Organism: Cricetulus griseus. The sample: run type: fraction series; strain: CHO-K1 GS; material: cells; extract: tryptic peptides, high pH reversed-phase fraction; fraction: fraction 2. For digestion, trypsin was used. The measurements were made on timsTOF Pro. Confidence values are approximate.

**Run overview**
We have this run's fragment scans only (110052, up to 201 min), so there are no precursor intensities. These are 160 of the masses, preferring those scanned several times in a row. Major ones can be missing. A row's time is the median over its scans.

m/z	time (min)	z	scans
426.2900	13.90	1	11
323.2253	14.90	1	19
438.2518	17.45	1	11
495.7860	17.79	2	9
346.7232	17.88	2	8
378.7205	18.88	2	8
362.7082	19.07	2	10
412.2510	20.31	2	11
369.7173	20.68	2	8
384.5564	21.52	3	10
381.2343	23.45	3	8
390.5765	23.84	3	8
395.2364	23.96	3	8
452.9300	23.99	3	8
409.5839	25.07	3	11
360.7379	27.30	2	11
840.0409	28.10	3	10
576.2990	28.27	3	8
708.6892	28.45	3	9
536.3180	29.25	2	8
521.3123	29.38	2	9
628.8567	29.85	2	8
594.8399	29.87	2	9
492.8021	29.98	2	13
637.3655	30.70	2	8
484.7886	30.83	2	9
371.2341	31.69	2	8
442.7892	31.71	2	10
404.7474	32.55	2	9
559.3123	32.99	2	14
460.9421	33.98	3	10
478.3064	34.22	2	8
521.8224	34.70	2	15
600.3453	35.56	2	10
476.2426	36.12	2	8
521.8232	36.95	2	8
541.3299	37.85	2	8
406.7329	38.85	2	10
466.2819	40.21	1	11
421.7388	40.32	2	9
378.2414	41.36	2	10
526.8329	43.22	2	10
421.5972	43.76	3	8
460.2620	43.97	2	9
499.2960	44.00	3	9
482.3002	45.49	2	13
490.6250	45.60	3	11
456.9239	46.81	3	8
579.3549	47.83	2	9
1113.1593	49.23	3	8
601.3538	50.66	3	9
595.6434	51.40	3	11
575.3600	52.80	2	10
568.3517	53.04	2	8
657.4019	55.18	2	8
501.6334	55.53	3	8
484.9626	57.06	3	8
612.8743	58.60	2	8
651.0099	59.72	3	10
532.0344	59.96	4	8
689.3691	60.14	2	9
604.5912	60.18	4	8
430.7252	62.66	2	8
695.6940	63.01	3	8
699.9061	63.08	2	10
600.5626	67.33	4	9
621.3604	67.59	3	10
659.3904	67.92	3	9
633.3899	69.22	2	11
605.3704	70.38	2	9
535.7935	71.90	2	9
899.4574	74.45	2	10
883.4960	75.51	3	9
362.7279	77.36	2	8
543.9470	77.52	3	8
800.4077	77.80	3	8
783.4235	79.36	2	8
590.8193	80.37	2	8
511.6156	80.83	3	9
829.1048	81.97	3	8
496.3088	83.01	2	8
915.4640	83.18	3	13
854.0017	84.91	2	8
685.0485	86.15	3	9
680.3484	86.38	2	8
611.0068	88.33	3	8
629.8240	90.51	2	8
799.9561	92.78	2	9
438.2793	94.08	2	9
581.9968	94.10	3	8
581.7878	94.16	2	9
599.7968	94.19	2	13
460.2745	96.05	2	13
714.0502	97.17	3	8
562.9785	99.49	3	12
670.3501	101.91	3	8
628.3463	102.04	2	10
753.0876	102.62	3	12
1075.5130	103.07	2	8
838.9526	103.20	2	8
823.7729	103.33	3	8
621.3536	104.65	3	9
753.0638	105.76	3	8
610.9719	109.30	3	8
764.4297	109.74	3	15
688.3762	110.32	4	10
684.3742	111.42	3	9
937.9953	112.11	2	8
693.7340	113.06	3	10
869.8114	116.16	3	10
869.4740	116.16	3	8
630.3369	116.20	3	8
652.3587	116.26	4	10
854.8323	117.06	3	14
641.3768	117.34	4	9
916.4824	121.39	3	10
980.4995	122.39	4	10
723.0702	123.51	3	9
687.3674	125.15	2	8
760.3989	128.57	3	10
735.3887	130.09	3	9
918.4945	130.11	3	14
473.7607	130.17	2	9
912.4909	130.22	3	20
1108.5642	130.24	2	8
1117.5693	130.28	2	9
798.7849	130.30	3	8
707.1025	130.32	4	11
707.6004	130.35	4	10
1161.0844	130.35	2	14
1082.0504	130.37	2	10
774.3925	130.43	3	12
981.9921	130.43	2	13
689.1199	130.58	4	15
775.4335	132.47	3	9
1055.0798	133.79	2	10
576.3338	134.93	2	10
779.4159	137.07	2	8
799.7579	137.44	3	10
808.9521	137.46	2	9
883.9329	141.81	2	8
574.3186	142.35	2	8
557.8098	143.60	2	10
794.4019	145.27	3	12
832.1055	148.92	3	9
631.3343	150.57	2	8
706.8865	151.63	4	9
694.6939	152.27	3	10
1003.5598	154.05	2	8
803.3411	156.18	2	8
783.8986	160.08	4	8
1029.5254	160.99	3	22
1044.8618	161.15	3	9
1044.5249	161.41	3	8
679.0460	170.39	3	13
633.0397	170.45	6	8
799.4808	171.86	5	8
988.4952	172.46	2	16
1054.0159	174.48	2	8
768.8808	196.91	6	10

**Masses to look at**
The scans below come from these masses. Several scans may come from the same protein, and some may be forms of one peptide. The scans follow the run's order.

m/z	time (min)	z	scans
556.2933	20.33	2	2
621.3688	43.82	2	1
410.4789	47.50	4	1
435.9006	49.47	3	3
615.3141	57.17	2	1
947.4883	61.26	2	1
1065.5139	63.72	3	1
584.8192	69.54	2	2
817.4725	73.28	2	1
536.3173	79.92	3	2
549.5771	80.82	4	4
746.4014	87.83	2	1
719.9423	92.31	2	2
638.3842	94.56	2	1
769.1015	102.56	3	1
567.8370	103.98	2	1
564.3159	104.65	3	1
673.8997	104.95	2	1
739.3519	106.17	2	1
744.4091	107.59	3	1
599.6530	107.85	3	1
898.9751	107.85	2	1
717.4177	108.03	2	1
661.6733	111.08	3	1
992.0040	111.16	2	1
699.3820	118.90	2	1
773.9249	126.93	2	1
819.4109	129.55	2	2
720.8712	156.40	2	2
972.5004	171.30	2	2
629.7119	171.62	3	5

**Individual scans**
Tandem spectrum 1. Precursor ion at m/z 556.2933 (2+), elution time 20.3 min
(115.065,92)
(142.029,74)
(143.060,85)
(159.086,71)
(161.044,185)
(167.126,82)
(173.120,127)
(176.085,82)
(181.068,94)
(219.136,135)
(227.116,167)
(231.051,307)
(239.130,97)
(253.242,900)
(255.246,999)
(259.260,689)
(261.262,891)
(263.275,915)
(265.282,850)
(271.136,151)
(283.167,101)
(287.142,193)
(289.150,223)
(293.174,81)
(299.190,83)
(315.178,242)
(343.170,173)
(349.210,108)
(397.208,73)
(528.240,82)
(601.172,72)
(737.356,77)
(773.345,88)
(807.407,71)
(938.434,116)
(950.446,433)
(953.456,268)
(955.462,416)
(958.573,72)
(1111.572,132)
Assignments: b4+ = 737.356, y6-H2O++ = 315.178
Proposed peptide: [+304.2071]-C[+57.0215]QSGTVR (prob. 60%)

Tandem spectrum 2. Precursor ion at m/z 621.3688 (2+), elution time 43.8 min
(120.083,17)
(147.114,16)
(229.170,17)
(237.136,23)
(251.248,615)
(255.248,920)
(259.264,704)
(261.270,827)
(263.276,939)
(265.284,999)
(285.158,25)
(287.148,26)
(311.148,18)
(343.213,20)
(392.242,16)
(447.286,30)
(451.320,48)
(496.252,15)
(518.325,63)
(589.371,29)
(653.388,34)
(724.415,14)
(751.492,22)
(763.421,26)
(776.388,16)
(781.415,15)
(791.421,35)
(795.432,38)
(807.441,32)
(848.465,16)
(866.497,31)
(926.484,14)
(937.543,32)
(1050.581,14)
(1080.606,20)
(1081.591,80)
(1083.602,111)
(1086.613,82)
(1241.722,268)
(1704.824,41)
Assignments: y1+ +K[+304.2071] = 451.320, y3+ +SD = 653.388, y4+ +A = 724.415, y6+ +AA = 866.497, b2+ +[+304.2071]-AA = 447.286, b3+ +A = 518.325, b4+ +A = 589.371, b6+ +SD = 791.421, y6-H2O+ = 848.465, a6+ = 763.421
Proposed peptide: [+304.2071]-AAAASDK[+304.2071] (prob. 90%)

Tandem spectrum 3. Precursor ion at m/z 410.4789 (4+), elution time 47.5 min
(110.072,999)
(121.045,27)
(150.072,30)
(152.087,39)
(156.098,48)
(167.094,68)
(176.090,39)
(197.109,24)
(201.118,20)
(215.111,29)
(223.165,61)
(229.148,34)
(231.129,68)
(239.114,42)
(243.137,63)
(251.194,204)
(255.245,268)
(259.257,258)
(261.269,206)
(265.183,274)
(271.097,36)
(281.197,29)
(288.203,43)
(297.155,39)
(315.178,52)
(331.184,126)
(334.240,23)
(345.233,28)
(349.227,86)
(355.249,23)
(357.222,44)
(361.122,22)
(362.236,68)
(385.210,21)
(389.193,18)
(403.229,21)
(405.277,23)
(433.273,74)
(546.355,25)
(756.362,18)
Assignments: y2+ +IR = 288.203, y3+ +D = 403.229, y6+ +SHE = 756.362, b1+ +[+304.2071]-G = 362.236, b2+ +A = 433.273, b3+ +L = 546.355, a1+ = 334.240, a2+ = 405.277, imm H = 110.072
Proposed peptide: [+304.2071]-GALHTVSHEDIR (prob. 99%)

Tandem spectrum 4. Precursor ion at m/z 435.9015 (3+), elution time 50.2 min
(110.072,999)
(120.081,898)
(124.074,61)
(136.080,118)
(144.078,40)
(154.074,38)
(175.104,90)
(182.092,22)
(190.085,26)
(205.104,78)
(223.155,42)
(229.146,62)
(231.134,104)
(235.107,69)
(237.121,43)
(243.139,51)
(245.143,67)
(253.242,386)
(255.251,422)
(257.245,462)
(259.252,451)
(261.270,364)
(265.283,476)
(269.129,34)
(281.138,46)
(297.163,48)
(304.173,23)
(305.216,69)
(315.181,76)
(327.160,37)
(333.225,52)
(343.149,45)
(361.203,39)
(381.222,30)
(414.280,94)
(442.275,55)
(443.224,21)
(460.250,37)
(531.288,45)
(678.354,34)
Assignments: y4+ = 460.250, y5+ +A = 531.288, y6+ +F = 678.354, b1+ +[+304.2071]-H = 442.275, y4-NH3+ = 443.224, a1+ = 414.280, imm H = 110.072, imm F = 120.081, cleaved tag = 305.216
Proposed peptide: [+304.2071]-HADFAGVER (prob. 40%)

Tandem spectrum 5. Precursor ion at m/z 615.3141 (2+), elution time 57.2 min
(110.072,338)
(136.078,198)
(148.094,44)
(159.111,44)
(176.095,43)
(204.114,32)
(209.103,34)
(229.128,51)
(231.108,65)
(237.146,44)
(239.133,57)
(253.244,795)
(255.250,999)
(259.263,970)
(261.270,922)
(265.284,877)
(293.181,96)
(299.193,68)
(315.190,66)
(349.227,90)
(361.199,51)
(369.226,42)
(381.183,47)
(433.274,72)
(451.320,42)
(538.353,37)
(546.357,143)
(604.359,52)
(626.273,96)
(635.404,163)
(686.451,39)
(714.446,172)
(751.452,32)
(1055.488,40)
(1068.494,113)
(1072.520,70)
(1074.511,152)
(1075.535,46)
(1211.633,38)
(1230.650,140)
Assignments: y4+ = 626.273, b3+ +[+304.2071]-ALD = 604.359, imm Y = 136.078
Proposed peptide: [+304.2071]-ALDQC[+57.0215]YR (prob. 60%)

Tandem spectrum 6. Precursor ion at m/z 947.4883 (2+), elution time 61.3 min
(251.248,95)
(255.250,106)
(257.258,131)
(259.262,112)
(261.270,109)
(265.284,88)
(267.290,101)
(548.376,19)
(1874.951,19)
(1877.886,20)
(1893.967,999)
Assignments: y2+ +PK[+304.2071] = 548.376, parent+ = 1893.967
Proposed peptide: [+304.2071]-DGSGSESGYTTPK[+304.2071] (prob. 60%)

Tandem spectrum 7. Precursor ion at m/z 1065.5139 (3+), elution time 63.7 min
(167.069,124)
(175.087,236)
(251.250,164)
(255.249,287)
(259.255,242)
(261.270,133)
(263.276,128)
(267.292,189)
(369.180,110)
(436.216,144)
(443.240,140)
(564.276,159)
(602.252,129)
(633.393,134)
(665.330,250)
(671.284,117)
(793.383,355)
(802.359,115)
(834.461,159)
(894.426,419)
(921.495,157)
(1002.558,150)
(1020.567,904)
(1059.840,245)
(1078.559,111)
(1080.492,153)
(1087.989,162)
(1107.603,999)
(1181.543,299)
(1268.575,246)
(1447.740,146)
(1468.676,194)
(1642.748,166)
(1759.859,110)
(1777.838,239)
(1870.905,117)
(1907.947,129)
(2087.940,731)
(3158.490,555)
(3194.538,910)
Assignments: y4+ = 436.216, y5+ +Q = 564.276, y6+ +T = 665.330, y7+ +Q = 793.383, y8+ +T = 894.426, y10+ +GE = 1080.492, y11+ +T = 1181.543, y12+ +S = 1268.575, y14+ +SL = 1468.676, y16+ +SS = 1642.748, y21+ = 2087.940, y22++ +S = 1087.989, b3+ +[+304.2071]-TVQ = 633.393, b5+ +NS = 834.461, b6+ +S = 921.495, b7+ +V = 1020.567, b8+ +S = 1107.603, b7-H2O+ = 1002.558, b12-H2O+ = 1447.740, parent-NH3+++ = 1059.840, parent+ = 3194.538
Proposed peptide: [+304.2071]-TVQNSSVSPSSSSSSSLSTGETQTQSSSR (prob. 99%)

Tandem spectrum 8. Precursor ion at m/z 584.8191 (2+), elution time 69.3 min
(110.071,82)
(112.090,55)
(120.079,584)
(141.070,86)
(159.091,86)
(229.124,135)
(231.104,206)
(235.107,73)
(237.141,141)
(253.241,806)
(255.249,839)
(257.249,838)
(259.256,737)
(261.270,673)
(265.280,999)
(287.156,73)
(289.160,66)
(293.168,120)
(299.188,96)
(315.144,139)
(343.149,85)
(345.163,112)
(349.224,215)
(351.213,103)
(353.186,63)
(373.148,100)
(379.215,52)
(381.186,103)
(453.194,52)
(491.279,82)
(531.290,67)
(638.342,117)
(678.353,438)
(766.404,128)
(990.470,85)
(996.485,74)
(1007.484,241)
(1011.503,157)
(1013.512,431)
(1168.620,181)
Assignments: y5+ = 531.290, y6+ +F = 678.353, b2+ +[+304.2071]-AD = 491.279, b3+ +F = 638.342, b5+ +AG = 766.404, parent+ = 1168.620, imm F = 120.079
Proposed peptide: [+304.2071]-ADFAGVER (prob. 40%)

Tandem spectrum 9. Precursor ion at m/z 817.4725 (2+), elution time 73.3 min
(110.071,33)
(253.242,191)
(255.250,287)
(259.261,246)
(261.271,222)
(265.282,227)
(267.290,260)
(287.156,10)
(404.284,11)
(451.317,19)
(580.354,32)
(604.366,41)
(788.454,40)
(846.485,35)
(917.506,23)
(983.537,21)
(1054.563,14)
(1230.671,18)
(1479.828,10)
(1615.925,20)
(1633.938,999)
Assignments: y1+ +K[+304.2071] = 451.317, y2+ +E = 580.354, y4+ +HA = 788.454, y5+ +E = 917.506, y8+ +AEI = 1230.671, b1+ +[+304.2071]-V = 404.284, b3+ +AE = 604.366, b5+ +IE = 846.485, b6+ +H = 983.537, parent+ = 1633.938, imm H = 110.071
Proposed peptide: [+304.2071]-VAEIEHAEK[+304.2071] (prob. 90%)

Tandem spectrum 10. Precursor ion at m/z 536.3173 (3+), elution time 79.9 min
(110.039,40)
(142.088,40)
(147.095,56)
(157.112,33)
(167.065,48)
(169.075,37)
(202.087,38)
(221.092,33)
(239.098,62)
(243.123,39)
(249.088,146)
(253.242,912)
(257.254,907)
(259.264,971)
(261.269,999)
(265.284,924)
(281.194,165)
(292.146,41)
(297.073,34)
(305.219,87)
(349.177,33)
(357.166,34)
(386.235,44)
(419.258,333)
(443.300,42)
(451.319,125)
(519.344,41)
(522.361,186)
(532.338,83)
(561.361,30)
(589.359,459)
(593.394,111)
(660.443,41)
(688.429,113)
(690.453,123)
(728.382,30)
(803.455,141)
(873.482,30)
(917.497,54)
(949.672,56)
Assignments: y1+ +K[+304.2071] = 451.319, y2+ +A = 522.361, y3+ +A = 593.394, y4+ +P = 690.453, b1+ +[+304.2071]-N = 419.258, b2+ +I = 532.338, b3+ +G = 589.359, b4+ +V = 688.429, b5+ +D = 803.455, b6+ +N = 917.497, a3+ = 561.361
Proposed peptide: [+304.2071]-NIGVDNPAAK[+304.2071] (prob. 99%)

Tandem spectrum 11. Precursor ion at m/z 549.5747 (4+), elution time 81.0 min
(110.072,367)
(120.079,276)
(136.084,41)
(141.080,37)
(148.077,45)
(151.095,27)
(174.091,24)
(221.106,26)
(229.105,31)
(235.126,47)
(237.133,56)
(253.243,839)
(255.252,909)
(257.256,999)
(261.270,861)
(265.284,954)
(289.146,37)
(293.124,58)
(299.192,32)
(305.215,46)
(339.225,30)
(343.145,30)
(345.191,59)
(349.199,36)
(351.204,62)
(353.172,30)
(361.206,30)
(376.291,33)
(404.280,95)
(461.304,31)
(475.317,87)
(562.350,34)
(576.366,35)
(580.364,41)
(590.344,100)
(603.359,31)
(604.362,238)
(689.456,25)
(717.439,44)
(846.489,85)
Relative to scan 9, this peptide measures about 561.34 Da heavier. Shared peaks include that scan's b1+, b3+, b5+ and y2+.
Assignments: y2+ +EK[+304.2071] = 580.364, b1+ +[+304.2071]-V = 404.280, b2+ +A = 475.317, b3+ +E = 604.362, b4+ +I = 717.439, b5+ +E = 846.489, y2-H2O+ = 562.350, a1+ = 376.291, a3+ = 576.366, imm H = 110.072, cleaved tag = 305.215
Proposed peptide: [+304.2071]-VAEIEHAEK[+304.2071]EK[+304.2071] (prob. 99%)

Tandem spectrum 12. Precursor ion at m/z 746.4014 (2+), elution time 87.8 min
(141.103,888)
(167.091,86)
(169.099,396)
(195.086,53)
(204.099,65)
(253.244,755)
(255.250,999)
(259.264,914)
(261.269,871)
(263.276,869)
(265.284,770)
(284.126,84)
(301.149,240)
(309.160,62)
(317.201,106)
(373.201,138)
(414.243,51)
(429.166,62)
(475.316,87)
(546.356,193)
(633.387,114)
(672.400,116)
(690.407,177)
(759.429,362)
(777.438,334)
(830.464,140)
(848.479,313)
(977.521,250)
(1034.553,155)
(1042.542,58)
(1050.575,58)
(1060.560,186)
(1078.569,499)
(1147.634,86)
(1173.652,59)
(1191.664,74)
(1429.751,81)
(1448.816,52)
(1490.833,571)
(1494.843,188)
Assignments: y2+ +AN = 204.099, y3+ +P = 301.149, b2+ +[+304.2071]-GL = 475.316, b3+ +A = 546.356, b4+ +S = 633.387, b5+ +G = 690.407, b6+ +S = 777.438, b7+ +A = 848.479, b8+ +E = 977.521, b9+ +T = 1078.569, b10+ +L = 1191.664, y3-NH3+ = 284.126, b5-H2O+ = 672.400, b6-H2O+ = 759.429, b7-H2O+ = 830.464, b9-H2O+ = 1060.560, b10-H2O+ = 1173.652, a9+ = 1050.575
Proposed peptide: [+304.2071]-GLASGSAETLPAN (prob. 99%)

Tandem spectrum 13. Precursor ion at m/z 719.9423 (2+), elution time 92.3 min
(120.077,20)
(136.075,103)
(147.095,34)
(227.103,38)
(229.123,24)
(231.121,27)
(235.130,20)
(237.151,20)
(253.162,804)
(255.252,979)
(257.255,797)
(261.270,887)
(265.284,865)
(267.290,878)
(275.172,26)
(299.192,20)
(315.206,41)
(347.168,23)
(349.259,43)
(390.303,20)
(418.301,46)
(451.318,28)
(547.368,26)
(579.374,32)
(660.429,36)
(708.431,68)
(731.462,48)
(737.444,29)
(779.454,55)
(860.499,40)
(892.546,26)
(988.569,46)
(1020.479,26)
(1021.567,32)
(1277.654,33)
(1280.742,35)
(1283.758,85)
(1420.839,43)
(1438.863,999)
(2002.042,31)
Assignments: y1+ +K[+304.2071] = 451.318, y2+ +Q = 579.374, y3+ +E = 708.431, y4+ +A = 779.454, y5+ +L = 892.546, y6+ +E = 1021.567, b1+ +[+304.2071]-L = 418.301, b3+ +EL = 660.429, b4+ +A = 731.462, b5+ +E = 860.499, b6+ +Q = 988.569, a1+ = 390.303
Proposed peptide: [+304.2071]-LELAEQK[+304.2071] (prob. 90%)

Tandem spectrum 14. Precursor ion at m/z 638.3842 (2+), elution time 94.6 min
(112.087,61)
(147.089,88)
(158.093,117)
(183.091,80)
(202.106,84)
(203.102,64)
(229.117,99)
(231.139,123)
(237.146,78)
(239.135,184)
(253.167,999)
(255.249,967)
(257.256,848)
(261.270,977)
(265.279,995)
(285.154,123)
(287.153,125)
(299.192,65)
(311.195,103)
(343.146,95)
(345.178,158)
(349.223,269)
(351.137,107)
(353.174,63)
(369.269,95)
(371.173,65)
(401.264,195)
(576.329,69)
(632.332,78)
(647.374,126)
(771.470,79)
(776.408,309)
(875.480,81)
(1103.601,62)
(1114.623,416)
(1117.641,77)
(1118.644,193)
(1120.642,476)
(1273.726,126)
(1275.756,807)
Assignments: y7+ = 771.470, b3+ +[+304.2071]-AEA = 576.329, b5+ +AE = 776.408, b6+ +V = 875.480, y1-NH3+ = 158.093, parent+ = 1275.756, imm R-NH3 = 112.087
Proposed peptide: [+304.2071]-AEAAEVILR (prob. 90%)

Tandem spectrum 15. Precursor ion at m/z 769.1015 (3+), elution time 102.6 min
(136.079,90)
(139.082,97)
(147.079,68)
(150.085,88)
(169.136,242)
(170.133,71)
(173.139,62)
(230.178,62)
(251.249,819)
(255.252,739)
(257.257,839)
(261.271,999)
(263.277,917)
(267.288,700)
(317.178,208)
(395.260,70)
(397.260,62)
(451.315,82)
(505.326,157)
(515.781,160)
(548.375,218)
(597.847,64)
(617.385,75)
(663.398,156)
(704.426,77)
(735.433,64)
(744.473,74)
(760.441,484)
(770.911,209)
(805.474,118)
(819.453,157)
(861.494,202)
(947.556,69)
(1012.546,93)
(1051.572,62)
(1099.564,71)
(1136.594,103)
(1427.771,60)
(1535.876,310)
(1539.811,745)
Assignments: y1+ +K[+304.2071] = 451.315, y2+ +P = 548.375, y3+ +D = 663.398, y4+ +P = 760.441, y5+ +T = 861.494, b3+ +[+304.2071]-AQL = 617.385, b4+ +S = 704.426, b5+ +D = 819.453, b11-NH3+ = 1427.771
Proposed peptide: [+304.2071]-AQLSDQTSPVLTPDPK[+304.2071] (prob. 99%)

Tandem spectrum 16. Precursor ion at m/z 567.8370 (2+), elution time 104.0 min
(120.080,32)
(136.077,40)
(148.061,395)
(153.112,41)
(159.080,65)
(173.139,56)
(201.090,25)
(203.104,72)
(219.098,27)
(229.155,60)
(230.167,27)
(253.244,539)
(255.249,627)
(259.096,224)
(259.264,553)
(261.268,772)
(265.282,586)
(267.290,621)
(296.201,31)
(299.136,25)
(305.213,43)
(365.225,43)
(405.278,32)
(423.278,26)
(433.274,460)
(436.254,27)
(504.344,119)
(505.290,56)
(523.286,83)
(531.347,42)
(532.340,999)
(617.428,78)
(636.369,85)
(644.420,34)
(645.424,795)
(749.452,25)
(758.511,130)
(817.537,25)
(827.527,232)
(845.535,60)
Assignments: y1+ +E = 148.061, y2+ +A = 219.098, b1+ +[+304.2071]-Q = 433.274, b2+ +V = 532.340, b3+ +L = 645.424, b4+ +L = 758.511, b5+ +S = 845.535, y2-H2O+ = 201.090, b5-H2O+ = 827.527, a1+ = 405.278, a2+ = 504.344, a3+ = 617.428, cleaved tag = 305.213
Proposed peptide: [+304.2071]-QVLLSAAE (prob. 99%)

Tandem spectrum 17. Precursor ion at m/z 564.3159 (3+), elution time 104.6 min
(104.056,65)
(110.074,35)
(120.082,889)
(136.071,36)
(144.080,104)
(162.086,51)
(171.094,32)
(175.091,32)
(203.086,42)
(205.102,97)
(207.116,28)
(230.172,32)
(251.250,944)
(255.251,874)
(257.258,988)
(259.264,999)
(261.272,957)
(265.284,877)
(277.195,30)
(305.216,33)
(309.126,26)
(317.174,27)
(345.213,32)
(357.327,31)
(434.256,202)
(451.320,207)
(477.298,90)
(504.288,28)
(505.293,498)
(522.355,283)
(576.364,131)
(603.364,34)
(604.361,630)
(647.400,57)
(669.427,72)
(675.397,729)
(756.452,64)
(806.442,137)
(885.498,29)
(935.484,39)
Assignments: y1+ +K[+304.2071] = 451.320, y2+ +A = 522.355, y3+ +F = 669.427, y4+ +S = 756.452, y5+ +E = 885.498, b1+ +[+304.2071]-E = 434.256, b2+ +A = 505.293, b3+ +V = 604.361, b4+ +A = 675.397, b5+ +M = 806.442, b6+ +E = 935.484, a2+ = 477.298, a3+ = 576.364, a4+ = 647.400, imm F = 120.082, cleaved tag = 305.216
Proposed peptide: [+304.2071]-EAVAMESFAK[+304.2071] (prob. 99%)

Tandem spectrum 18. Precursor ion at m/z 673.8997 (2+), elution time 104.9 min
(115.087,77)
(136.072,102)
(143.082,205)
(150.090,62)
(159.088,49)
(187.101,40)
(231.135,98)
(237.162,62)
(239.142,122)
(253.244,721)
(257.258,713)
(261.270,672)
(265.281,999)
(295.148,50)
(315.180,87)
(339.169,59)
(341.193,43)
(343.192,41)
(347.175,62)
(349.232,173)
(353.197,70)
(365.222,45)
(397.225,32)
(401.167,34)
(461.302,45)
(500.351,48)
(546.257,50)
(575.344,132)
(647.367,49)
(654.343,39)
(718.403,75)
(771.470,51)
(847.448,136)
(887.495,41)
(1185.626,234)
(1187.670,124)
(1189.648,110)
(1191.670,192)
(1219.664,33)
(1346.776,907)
Against scan 14, the neutral mass is about 71.03 Da heavier. Recurring here: that scan's y7+. Shifted by that mass: that scan's b3+ to 647.367 (b4+ here), b5+ to 847.448 (b6+ here).
Assignments: y4+ = 500.351, y7+ +AAE = 771.470, b4+ = 647.367, b5+ +A = 718.403, b6+ +E = 847.448
Proposed peptide: [+304.2071]-AAEAAEVILR (prob. 60%)

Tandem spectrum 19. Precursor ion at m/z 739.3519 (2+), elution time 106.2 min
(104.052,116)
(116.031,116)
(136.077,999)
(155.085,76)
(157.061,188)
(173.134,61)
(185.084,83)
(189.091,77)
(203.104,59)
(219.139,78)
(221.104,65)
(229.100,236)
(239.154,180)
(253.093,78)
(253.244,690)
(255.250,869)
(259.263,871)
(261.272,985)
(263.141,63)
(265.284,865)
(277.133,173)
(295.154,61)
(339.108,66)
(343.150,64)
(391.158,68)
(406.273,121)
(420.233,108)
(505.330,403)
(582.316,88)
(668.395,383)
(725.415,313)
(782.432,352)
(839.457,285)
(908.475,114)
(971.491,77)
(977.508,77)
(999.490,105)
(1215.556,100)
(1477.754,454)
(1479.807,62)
Assignments: y2+ +ML = 263.141, b2+ +[+304.2071]-TV = 505.330, b3+ +Y = 668.395, b4+ +G = 725.415, b5+ +G = 782.432, b6+ +G = 839.457, b7+ +C[+57.0215] = 999.490, b9+ +SE = 1215.556, a7+ = 971.491, imm M = 104.052, imm Y = 136.077
Proposed peptide: [+304.2071]-TVYGGGC[+57.0215]SEML (prob. 99%)

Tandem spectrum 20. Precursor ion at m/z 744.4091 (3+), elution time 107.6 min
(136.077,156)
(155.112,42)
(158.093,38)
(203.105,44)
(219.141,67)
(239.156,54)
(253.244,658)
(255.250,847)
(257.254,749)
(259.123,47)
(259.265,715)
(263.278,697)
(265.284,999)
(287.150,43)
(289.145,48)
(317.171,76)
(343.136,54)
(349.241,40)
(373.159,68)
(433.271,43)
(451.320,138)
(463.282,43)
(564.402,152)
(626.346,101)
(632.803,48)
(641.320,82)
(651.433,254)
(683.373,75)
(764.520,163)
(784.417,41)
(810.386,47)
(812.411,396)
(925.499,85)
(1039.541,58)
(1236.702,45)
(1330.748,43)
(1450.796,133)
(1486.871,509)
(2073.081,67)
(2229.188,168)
Assignments: y1+ +K[+304.2071] = 451.320, y2+ +L = 564.402, y3+ +S = 651.433, y4+ +I = 764.520, b2+ +[+304.2071]-TG = 463.282, b3+ +Y = 626.346, b4+ +G = 683.373, b5+ +E = 812.411, b6+ +I = 925.499, b7+ +N = 1039.541, a5+ = 784.417, imm Y = 136.077
Proposed peptide: [+304.2071]-TGYGEINGNAGEISLK[+304.2071] (prob. 99%)

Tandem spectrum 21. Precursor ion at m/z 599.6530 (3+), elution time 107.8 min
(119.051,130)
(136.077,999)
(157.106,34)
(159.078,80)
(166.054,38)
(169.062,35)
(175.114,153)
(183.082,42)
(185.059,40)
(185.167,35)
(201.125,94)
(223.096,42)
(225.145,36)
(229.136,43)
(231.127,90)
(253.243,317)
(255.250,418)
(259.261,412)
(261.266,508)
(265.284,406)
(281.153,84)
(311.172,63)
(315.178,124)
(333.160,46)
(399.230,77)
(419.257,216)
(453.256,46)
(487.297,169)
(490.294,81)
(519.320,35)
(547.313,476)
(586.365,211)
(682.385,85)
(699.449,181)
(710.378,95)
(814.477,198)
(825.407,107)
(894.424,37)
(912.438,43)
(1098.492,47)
Assignments: y4+ = 487.297, y5+ +V = 586.365, y6+ +L = 699.449, y7+ +D = 814.477, b1+ +[+304.2071]-N = 419.257, b2+ +A = 490.294, b3+ +G = 547.313, b4+ +Y = 710.378, b5+ +D = 825.407, b6+ +S = 912.438, b8+ +AD = 1098.492, y3-NH3+ = 399.230, b6-H2O+ = 894.424, a3+ = 519.320, a4+ = 682.385, internal SA = 159.078, imm Y = 136.077
Proposed peptide: [+304.2071]-NAGYDSADLVAQLR (prob. 99%)

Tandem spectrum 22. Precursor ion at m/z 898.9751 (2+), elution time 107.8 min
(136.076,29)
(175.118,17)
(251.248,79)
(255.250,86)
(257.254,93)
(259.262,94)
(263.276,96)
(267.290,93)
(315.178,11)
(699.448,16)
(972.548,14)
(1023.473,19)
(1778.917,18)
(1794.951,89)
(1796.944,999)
Assignments: y1+ +R = 175.118, y6+ = 699.448, y9+ +SAD = 972.548, parent+ = 1796.944, imm Y = 136.076
Proposed peptide: [+304.2071]-NAGYDSADLVAQLR (prob. 60%)

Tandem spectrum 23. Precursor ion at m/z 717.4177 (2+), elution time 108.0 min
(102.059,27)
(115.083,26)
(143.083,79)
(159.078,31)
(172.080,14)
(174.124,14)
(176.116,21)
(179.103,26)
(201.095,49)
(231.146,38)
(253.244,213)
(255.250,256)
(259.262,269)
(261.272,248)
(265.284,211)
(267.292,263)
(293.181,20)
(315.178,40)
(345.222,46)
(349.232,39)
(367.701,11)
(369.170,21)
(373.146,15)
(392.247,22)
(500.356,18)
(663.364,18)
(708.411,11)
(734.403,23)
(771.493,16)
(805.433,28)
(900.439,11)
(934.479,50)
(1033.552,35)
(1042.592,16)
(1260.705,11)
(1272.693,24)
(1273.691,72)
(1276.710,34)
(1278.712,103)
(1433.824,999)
Compared with scan 14, this peptide measures about 158.07 Da heavier. Moved by the same mass: that scan's b3+ to 734.403 (b5+ here), b5+ to 934.479 (b7+ here), b6+ to 1033.552 (b8+ here).
Assignments: y4+ = 500.356, y10+ = 1042.592, b1+ +[+304.2071]-S = 392.247, b4+ +AAE = 663.364, b5+ +A = 734.403, b6+ +A = 805.433, b7+ +E = 934.479, b8+ +V = 1033.552, parent-H2O++ = 708.411, parent+ = 1433.824
Proposed peptide: [+304.2071]-SAAEAAEVILR (prob. 90%)

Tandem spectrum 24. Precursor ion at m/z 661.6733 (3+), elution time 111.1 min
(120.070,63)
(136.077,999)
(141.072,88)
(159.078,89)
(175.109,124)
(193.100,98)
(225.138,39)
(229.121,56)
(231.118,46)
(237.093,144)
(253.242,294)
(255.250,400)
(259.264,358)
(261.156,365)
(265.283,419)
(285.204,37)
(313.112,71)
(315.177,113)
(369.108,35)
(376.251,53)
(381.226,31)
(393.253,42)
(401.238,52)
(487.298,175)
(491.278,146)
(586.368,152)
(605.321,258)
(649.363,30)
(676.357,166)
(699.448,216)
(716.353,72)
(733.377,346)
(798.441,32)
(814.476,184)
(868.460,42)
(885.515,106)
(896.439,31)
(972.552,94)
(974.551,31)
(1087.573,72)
Compared with scan 21, the neutral mass is about 186.06 Da heavier. The peaks in common include that scan's y4+, y5+, y6+ and y7+. Shifted by that mass: scan 21's b1+ to 605.321 (b3+ here), b2+ to 676.357 (b4+ here), b3+ to 733.377 (b5+ here), b4+ to 896.439 (b6+ here).
Assignments: y4+ = 487.298, y5+ +V = 586.368, y6+ +L = 699.448, y7+ +D = 814.476, y8+ +A = 885.515, y9+ +S = 972.552, y10+ +D = 1087.573, b1+ +[+304.2071]-A = 376.251, b2+ +D = 491.278, b3+ +N = 605.321, b4+ +A = 676.357, b5+ +G = 733.377, b6+ +Y = 896.439, b5-NH3+ = 716.353, internal SA = 159.078, imm Y = 136.077
Proposed peptide: [+304.2071]-ADNAGYDSADLVAQLR (prob. 99%)

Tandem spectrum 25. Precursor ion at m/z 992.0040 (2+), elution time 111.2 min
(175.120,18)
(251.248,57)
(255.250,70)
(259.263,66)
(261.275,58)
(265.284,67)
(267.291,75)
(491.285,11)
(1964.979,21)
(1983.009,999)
Assignments: y1+ +R = 175.120, b2+ +[+304.2071]-AD = 491.285, parent+ = 1983.009
Proposed peptide: [+304.2071]-ADNAGYDSADLVAQLR (prob. 60%)

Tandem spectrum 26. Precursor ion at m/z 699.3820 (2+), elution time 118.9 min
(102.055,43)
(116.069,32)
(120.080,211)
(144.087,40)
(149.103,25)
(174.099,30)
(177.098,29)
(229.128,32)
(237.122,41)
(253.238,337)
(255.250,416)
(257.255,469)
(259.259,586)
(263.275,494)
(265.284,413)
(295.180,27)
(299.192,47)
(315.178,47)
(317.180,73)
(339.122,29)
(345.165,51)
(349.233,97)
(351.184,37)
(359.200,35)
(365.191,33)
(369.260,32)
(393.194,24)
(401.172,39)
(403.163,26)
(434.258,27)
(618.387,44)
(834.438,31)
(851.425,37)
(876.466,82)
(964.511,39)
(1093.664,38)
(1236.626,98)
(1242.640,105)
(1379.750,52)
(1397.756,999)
Assignments: y7+ = 851.425, y8+ +I = 964.511, b1+ +[+304.2071]-E = 434.258, b5+ = 876.466, parent+ = 1397.756, imm E = 102.055, imm F = 120.080
Proposed peptide: [+304.2071]-EIAEELFSR (prob. 90%)

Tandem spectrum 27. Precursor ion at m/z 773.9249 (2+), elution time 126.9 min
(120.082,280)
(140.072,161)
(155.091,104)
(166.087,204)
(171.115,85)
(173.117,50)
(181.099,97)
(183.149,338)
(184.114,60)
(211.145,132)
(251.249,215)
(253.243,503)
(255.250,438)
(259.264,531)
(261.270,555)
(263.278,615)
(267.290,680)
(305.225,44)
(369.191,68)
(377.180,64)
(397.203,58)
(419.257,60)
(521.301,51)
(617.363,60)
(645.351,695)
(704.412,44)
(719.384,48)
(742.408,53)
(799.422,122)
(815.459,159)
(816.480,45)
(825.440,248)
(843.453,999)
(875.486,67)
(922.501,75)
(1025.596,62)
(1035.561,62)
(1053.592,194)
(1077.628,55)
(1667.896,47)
Assignments: y1+ +F = 166.087, b2+ +[+304.2071]-GG = 419.257, b4+ +PE = 645.351, b5+ +P = 742.408, b6+ +T = 843.453, b8+ +PL = 1053.592, y3-H2O+ = 377.180, b6-H2O+ = 825.440, b7-H2O+ = 922.501, a4+ = 617.363, a6+ = 815.459, a8+ = 1025.596, imm F = 120.082
Proposed peptide: [+304.2071]-GGPEPTPLVQTF (prob. 99%)

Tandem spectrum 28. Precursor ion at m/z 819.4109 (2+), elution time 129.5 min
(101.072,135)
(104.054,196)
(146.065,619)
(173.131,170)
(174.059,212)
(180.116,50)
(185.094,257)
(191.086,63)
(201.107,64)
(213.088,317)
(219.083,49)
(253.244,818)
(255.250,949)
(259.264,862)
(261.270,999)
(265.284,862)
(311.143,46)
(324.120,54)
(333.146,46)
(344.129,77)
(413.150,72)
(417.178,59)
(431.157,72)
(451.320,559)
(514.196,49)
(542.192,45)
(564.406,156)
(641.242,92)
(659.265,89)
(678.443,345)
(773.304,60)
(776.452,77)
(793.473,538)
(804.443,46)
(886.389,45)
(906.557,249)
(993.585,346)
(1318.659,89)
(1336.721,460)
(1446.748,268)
Assignments: y1+ +K[+304.2071] = 451.320, y2+ +I = 564.406, y3+ +N = 678.443, y4+ +D = 793.473, y5+ +L = 906.557, y6+ +S = 993.585, y9+ +PDM = 1336.721, b1+ +[+42.0106]-M = 174.059, b4+ +QPD = 514.196, y4-NH3+ = 776.452, y10-H2O+ = 1446.748, a1+ = 146.065, internal PDM = 344.129, internal PDMS = 431.157, internal PDMSLD = 659.265, imm Q = 101.072, imm M = 104.054
Proposed peptide: [+42.0106]-MQPDMSLDNIK[+304.2071] (prob. 99%)

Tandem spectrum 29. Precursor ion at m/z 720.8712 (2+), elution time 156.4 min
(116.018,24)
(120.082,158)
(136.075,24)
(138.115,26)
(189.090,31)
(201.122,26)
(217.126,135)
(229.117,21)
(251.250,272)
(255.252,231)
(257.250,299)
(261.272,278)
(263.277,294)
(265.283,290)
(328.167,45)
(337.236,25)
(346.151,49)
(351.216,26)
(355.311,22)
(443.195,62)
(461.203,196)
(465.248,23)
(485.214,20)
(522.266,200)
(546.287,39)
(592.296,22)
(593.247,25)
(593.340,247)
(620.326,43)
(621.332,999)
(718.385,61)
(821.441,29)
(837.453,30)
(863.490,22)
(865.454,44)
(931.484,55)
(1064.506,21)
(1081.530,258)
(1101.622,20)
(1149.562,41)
Assignments: b1+ +[+304.2071]-C[+57.0215] = 465.248, b2+ +G = 522.266, b3+ +V = 621.332, b4+ +P = 718.385, b5+ +F = 865.454, b7+ +TD = 1081.530, y2-H2O+ = 229.117, a3+ = 593.340, internal PFTD = 461.203, imm F = 120.082
Proposed peptide: [+304.2071]-C[+57.0215]GVPFTDLLD (prob. 99%)

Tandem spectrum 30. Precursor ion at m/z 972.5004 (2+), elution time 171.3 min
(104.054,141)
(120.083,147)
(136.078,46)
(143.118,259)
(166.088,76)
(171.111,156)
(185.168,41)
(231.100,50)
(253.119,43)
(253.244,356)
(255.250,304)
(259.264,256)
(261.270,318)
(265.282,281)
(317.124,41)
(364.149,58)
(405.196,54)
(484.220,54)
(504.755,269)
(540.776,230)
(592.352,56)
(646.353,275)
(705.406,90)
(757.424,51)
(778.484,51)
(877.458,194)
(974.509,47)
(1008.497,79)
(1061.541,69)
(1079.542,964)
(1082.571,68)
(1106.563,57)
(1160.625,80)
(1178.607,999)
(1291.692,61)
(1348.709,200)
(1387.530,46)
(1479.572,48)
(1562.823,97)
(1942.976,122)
Assignments: y1+ +F = 166.088, y2+ +S = 253.119, b4+ = 705.406, b6+ +GD = 877.458, b7+ +M = 1008.497, b8+ +A = 1079.542, b9+ +V = 1178.607, b10+ +L = 1291.692, b11+ +G = 1348.709, b13+ +IT = 1562.823, y3-H2O+ = 364.149, b8-H2O+ = 1061.541, internal IG-CO = 143.118, internal IG = 171.111, internal TE = 231.100, imm M = 104.054, imm F = 120.083
Proposed peptide: [+304.2071]-EGTIGDMAVLGITESF (prob. 99%)

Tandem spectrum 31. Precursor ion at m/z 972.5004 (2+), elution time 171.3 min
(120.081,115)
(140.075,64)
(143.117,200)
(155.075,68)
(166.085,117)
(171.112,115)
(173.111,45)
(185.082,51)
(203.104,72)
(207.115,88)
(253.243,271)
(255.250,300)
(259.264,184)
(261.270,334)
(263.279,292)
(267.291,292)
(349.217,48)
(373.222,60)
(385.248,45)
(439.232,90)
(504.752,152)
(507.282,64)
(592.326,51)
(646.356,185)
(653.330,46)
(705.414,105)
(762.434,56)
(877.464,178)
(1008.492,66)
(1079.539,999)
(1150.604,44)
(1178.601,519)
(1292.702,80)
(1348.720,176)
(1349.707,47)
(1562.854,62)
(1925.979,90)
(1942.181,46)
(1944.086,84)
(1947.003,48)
Same precursor as scan 30 and at about the same time. Recurring here: scan 30's b4+, b6+, b7+, b8+, b9+, b11+, b13+ and y1+.
Assignments: y1+ +F = 166.085, b3+ +[+304.2071]-EGT = 592.326, b4+ +I = 705.414, b5+ +G = 762.434, b6+ +D = 877.464, b7+ +M = 1008.492, b8+ +A = 1079.539, b9+ +V = 1178.601, b11+ +LG = 1348.720, b13+ +IT = 1562.854, internal IG-CO = 143.117, internal IG = 171.112, internal LGIT = 385.248, imm F = 120.081
Proposed peptide: [+304.2071]-EGTIGDMAVLGITESF (prob. 99%)

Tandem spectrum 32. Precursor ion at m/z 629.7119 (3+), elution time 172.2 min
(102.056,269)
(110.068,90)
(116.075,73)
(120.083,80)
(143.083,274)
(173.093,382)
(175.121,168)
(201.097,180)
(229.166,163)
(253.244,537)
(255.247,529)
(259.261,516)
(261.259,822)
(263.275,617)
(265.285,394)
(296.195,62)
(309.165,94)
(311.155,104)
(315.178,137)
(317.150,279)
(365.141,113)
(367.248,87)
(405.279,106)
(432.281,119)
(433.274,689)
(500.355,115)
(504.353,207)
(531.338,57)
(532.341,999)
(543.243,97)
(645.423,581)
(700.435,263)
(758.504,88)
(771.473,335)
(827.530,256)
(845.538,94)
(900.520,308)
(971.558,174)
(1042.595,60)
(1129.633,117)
Compared with scan 23, the neutral mass is about 453.29 Da heavier. The peaks in common include scan 23's y4+ and y10+. Shifted by that mass: that scan's b1+ to 845.538 (b5+ here).
Assignments: y1+ +R = 175.121, y4+ +VIL = 500.355, y6+ +AE = 700.435, y7+ +A = 771.473, y8+ +E = 900.520, y9+ +A = 971.558, y10+ +A = 1042.595, y11+ +S = 1129.633, b1+ +[+304.2071]-Q = 433.274, b2+ +V = 532.341, b3+ +L = 645.423, b4+ +L = 758.504, b5+ +S = 845.538, b5-H2O+ = 827.530, a1+ = 405.279, a2+ = 504.353, internal AA = 143.083, imm E = 102.056
Proposed peptide: [+304.2071]-QVLLSAAEAAEVILR (prob. 99%)

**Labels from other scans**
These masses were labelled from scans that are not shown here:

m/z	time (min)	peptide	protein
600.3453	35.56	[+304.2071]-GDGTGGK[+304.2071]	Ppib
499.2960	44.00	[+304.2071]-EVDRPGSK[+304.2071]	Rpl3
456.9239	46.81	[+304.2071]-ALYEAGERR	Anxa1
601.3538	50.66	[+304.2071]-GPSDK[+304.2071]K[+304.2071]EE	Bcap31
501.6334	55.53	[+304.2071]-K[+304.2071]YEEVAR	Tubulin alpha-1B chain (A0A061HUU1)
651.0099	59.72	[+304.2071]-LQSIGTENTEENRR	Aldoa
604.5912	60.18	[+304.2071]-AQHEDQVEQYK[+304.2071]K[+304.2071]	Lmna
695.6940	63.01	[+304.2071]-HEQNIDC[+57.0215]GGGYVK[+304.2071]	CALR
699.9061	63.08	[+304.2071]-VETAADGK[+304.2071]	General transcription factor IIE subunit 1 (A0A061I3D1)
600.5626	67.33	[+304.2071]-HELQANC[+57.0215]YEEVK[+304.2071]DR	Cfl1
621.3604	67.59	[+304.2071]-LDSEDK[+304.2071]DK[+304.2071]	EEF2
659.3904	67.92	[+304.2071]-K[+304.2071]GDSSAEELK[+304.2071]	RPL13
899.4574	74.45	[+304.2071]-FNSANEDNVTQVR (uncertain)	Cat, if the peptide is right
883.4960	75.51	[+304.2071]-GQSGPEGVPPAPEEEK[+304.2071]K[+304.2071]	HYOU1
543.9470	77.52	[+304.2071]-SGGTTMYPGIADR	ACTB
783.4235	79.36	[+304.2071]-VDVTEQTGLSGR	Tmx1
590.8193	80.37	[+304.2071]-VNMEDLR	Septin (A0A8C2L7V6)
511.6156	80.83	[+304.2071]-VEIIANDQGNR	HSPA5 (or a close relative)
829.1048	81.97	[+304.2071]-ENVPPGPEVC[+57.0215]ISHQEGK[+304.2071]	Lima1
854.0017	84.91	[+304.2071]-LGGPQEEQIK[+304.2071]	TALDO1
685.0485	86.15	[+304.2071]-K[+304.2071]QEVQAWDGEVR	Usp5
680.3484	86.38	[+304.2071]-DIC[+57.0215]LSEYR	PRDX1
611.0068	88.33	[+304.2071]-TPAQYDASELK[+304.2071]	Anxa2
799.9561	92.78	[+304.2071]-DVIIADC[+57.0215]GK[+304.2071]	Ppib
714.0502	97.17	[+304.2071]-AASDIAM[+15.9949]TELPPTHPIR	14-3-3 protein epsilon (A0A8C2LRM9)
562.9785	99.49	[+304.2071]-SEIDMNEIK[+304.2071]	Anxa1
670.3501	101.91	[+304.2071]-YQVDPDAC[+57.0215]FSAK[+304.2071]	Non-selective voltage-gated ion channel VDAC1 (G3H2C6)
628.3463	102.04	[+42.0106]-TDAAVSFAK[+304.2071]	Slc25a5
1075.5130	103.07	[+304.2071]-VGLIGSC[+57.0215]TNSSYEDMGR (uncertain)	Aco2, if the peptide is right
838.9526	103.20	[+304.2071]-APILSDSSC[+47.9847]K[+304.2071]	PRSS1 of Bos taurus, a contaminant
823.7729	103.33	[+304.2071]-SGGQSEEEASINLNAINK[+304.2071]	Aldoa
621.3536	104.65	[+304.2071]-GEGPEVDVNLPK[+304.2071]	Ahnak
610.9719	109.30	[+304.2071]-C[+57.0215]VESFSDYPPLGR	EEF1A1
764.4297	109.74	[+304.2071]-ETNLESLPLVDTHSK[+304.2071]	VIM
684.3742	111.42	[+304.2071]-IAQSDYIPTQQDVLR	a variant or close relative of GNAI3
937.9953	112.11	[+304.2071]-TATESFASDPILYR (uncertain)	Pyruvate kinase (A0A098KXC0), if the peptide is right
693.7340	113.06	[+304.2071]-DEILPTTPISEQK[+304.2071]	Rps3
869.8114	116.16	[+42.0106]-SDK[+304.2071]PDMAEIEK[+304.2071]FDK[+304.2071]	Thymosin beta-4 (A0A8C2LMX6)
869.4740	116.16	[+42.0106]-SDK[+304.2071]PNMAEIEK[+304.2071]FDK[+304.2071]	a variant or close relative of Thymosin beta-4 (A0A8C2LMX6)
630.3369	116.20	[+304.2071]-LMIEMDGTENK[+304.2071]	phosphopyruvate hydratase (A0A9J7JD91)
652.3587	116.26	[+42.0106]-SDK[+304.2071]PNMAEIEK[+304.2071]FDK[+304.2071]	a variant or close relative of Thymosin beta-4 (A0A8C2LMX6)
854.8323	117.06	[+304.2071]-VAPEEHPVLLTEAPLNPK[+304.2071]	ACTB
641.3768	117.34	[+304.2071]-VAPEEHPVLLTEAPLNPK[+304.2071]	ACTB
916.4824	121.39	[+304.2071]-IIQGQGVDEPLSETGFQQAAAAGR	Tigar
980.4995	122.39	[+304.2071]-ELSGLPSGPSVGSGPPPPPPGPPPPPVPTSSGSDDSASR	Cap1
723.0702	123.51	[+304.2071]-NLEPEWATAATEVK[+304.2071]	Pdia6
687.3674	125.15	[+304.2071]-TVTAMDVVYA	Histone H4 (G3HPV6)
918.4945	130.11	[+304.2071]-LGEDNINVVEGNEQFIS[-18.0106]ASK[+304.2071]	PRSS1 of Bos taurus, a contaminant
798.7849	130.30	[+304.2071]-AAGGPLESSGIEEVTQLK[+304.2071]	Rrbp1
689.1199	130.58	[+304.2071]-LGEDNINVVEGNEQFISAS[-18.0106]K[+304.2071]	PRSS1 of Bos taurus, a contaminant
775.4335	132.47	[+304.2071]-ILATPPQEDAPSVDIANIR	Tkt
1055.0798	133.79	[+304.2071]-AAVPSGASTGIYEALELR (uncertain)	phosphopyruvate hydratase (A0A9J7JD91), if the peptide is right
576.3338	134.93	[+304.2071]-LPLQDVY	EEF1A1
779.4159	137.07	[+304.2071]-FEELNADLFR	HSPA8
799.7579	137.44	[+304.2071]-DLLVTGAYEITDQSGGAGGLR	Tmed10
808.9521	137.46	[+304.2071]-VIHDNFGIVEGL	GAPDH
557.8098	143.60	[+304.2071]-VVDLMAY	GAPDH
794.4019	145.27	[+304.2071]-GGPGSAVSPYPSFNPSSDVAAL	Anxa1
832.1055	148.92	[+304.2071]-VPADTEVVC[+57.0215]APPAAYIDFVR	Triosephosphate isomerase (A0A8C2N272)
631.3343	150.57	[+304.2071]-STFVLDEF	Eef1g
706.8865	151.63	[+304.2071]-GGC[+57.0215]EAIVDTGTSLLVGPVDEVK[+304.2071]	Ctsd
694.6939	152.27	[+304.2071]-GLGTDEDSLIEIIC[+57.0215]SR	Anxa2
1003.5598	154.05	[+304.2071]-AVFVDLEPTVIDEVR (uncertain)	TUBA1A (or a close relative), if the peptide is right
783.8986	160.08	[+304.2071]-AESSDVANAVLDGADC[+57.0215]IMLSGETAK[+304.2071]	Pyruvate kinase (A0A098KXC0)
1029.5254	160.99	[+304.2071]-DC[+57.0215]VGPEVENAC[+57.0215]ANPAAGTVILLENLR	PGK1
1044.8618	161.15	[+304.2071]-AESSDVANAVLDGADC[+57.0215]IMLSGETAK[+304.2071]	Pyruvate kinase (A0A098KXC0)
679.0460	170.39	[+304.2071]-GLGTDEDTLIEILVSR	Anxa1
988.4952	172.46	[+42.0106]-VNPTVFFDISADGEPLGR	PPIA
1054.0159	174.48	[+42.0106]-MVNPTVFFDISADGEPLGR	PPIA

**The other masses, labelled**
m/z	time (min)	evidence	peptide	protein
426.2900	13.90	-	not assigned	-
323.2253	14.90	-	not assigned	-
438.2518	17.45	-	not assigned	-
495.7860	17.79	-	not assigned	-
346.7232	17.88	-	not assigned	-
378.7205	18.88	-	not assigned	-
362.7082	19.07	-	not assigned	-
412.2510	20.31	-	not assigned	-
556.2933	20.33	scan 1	[+304.2071]-C[+57.0215]QSGTVR (uncertain)	Synj1, if the peptide is right
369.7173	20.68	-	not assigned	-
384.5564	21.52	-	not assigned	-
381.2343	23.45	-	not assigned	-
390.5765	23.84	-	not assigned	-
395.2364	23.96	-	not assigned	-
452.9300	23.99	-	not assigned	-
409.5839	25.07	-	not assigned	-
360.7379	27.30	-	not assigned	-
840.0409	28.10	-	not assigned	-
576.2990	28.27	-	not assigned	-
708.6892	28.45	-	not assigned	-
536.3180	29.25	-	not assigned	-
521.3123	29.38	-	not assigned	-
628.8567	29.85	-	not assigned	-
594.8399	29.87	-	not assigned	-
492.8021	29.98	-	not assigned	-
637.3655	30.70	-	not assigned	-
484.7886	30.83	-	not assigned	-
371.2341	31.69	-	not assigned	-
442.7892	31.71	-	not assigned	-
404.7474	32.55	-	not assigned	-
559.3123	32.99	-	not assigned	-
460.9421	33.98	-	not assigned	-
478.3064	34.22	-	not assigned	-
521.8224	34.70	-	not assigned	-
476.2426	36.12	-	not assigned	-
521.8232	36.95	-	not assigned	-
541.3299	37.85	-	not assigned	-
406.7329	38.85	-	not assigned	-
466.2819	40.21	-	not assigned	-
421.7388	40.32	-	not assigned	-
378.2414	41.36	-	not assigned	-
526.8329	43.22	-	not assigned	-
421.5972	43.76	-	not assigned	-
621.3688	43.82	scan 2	[+304.2071]-AAAASDK[+304.2071]	Ggcx
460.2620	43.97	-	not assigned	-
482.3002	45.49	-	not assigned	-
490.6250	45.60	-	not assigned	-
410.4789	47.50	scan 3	[+304.2071]-GALHTVSHEDIR	SAM domain-containing protein (A0A8C2QFD7)
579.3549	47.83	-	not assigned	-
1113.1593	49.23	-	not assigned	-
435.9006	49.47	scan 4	[+304.2071]-HADFAGVER (only a guess)	Cct2, if the peptide is right
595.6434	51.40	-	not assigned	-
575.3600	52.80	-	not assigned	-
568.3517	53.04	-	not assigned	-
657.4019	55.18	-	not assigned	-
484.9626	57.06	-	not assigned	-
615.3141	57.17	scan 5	[+304.2071]-ALDQC[+57.0215]YR (uncertain)	Ripk1, if the peptide is right
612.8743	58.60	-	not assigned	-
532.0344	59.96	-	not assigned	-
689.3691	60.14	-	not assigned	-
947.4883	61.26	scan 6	[+304.2071]-DGSGSESGYTTPK[+304.2071] (uncertain)	Nuclear FMR1 interacting protein 2 (A0A8C2MPD8), if the peptide is right
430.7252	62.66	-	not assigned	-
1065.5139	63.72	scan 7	[+304.2071]-TVQNSSVSPSSSSSSSLSTGETQTQSSSR	Nuclear FMR1 interacting protein 2 (A0A8C2MPD8)
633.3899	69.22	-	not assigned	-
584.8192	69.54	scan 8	[+304.2071]-ADFAGVER (only a guess)	Cct2, if the peptide is right
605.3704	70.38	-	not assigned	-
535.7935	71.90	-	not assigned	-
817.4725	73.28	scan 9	[+304.2071]-VAEIEHAEK[+304.2071]	Cct2
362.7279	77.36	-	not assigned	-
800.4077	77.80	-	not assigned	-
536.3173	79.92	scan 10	[+304.2071]-NIGVDNPAAK[+304.2071]	Cct2
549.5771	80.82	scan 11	[+304.2071]-VAEIEHAEK[+304.2071]EK[+304.2071]	Cct2
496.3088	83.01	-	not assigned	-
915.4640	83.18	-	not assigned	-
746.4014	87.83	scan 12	[+304.2071]-GLASGSAETLPAN	SAM domain-containing protein (A0A8C2QFD7)
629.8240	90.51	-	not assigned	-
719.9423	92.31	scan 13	[+304.2071]-LELAEQK[+304.2071]	SAM domain-containing protein (A0A8C2QFD7)
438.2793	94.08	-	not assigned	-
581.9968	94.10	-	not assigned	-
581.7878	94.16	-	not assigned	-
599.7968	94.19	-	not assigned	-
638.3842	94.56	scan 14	[+304.2071]-AEAAEVILR	Cct2
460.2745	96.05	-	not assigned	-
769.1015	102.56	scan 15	[+304.2071]-AQLSDQTSPVLTPDPK[+304.2071]	Synj1
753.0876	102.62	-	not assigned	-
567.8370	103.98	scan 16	[+304.2071]-QVLLSAAE	Cct2
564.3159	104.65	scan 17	[+304.2071]-EAVAMESFAK[+304.2071]	Cct2
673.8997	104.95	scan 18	[+304.2071]-AAEAAEVILR (uncertain)	Cct2, if the peptide is right
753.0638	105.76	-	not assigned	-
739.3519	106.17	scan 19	[+304.2071]-TVYGGGC[+57.0215]SEML	Cct2
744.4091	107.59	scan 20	[+304.2071]-TGYGEINGNAGEISLK[+304.2071]	Nuclear FMR1 interacting protein 2 (A0A8C2MPD8)
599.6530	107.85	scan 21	[+304.2071]-NAGYDSADLVAQLR	Cct2
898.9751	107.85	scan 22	[+304.2071]-NAGYDSADLVAQLR (uncertain)	Cct2, if the peptide is right
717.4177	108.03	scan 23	[+304.2071]-SAAEAAEVILR	Cct2
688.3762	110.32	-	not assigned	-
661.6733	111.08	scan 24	[+304.2071]-ADNAGYDSADLVAQLR	Cct2
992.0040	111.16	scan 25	[+304.2071]-ADNAGYDSADLVAQLR (uncertain)	Cct2, if the peptide is right
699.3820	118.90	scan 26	[+304.2071]-EIAEELFSR	AMP deaminase (A0A061IID6)
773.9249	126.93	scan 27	[+304.2071]-GGPEPTPLVQTF	Ggcx
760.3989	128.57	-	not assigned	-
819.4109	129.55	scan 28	[+42.0106]-MQPDMSLDNIK[+304.2071]	Ripk1
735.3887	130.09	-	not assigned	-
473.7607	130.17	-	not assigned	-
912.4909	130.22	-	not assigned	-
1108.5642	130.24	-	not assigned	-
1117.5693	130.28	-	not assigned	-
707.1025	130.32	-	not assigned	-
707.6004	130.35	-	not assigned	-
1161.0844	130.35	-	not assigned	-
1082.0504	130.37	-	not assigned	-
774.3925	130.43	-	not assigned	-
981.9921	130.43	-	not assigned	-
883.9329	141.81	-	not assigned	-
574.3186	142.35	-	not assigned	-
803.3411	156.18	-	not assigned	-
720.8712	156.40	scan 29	[+304.2071]-C[+57.0215]GVPFTDLLD	AMP deaminase (A0A061IID6)
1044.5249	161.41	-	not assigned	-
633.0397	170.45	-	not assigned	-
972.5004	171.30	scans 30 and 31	[+304.2071]-EGTIGDMAVLGITESF	Cct2
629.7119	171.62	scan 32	[+304.2071]-QVLLSAAEAAEVILR	Cct2
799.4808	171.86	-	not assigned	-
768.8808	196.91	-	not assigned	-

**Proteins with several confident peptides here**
- Scans 2 and 27: 2 peptides of Vitamin K-dependent gamma-carboxylase (Ggcx, G3HPZ1). These scans cover residues 10-16 and 648-659 of its 758 residues.
- Scans 3, 12 and 13: 3 peptides of SAM domain-containing protein (A0A8C2QFD7). These scans cover residues 370-376, 791-802 and 1215-1227 of its 1266 residues.
- Scans 7 and 20: 2 peptides of Nuclear FMR1 interacting protein 2 (LOC100757378, A0A8C2MPD8). These scans cover residues 102-117 and 375-403 of its 700 residues. Scan 6 may belong here too.
- Scans 9, 10, 11, 14, 16, 17, 19, 21, 23, 24, 30, 31 and 32: 12 peptides of T-complex protein 1 subunit beta (Cct2, G3HZ42). These scans cover residues 73-82, 264-274, 406-416, 432-441, 451-466, 482-497 and 502-516 of its 535 residues. Scans 4, 8, 18, 22 and 25 may belong here too.
- Scans 26 and 29: 2 peptides of AMP deaminase (H671_1g2856, A0A061IID6). These scans cover residues 70-78 and 176-185 of its 835 residues.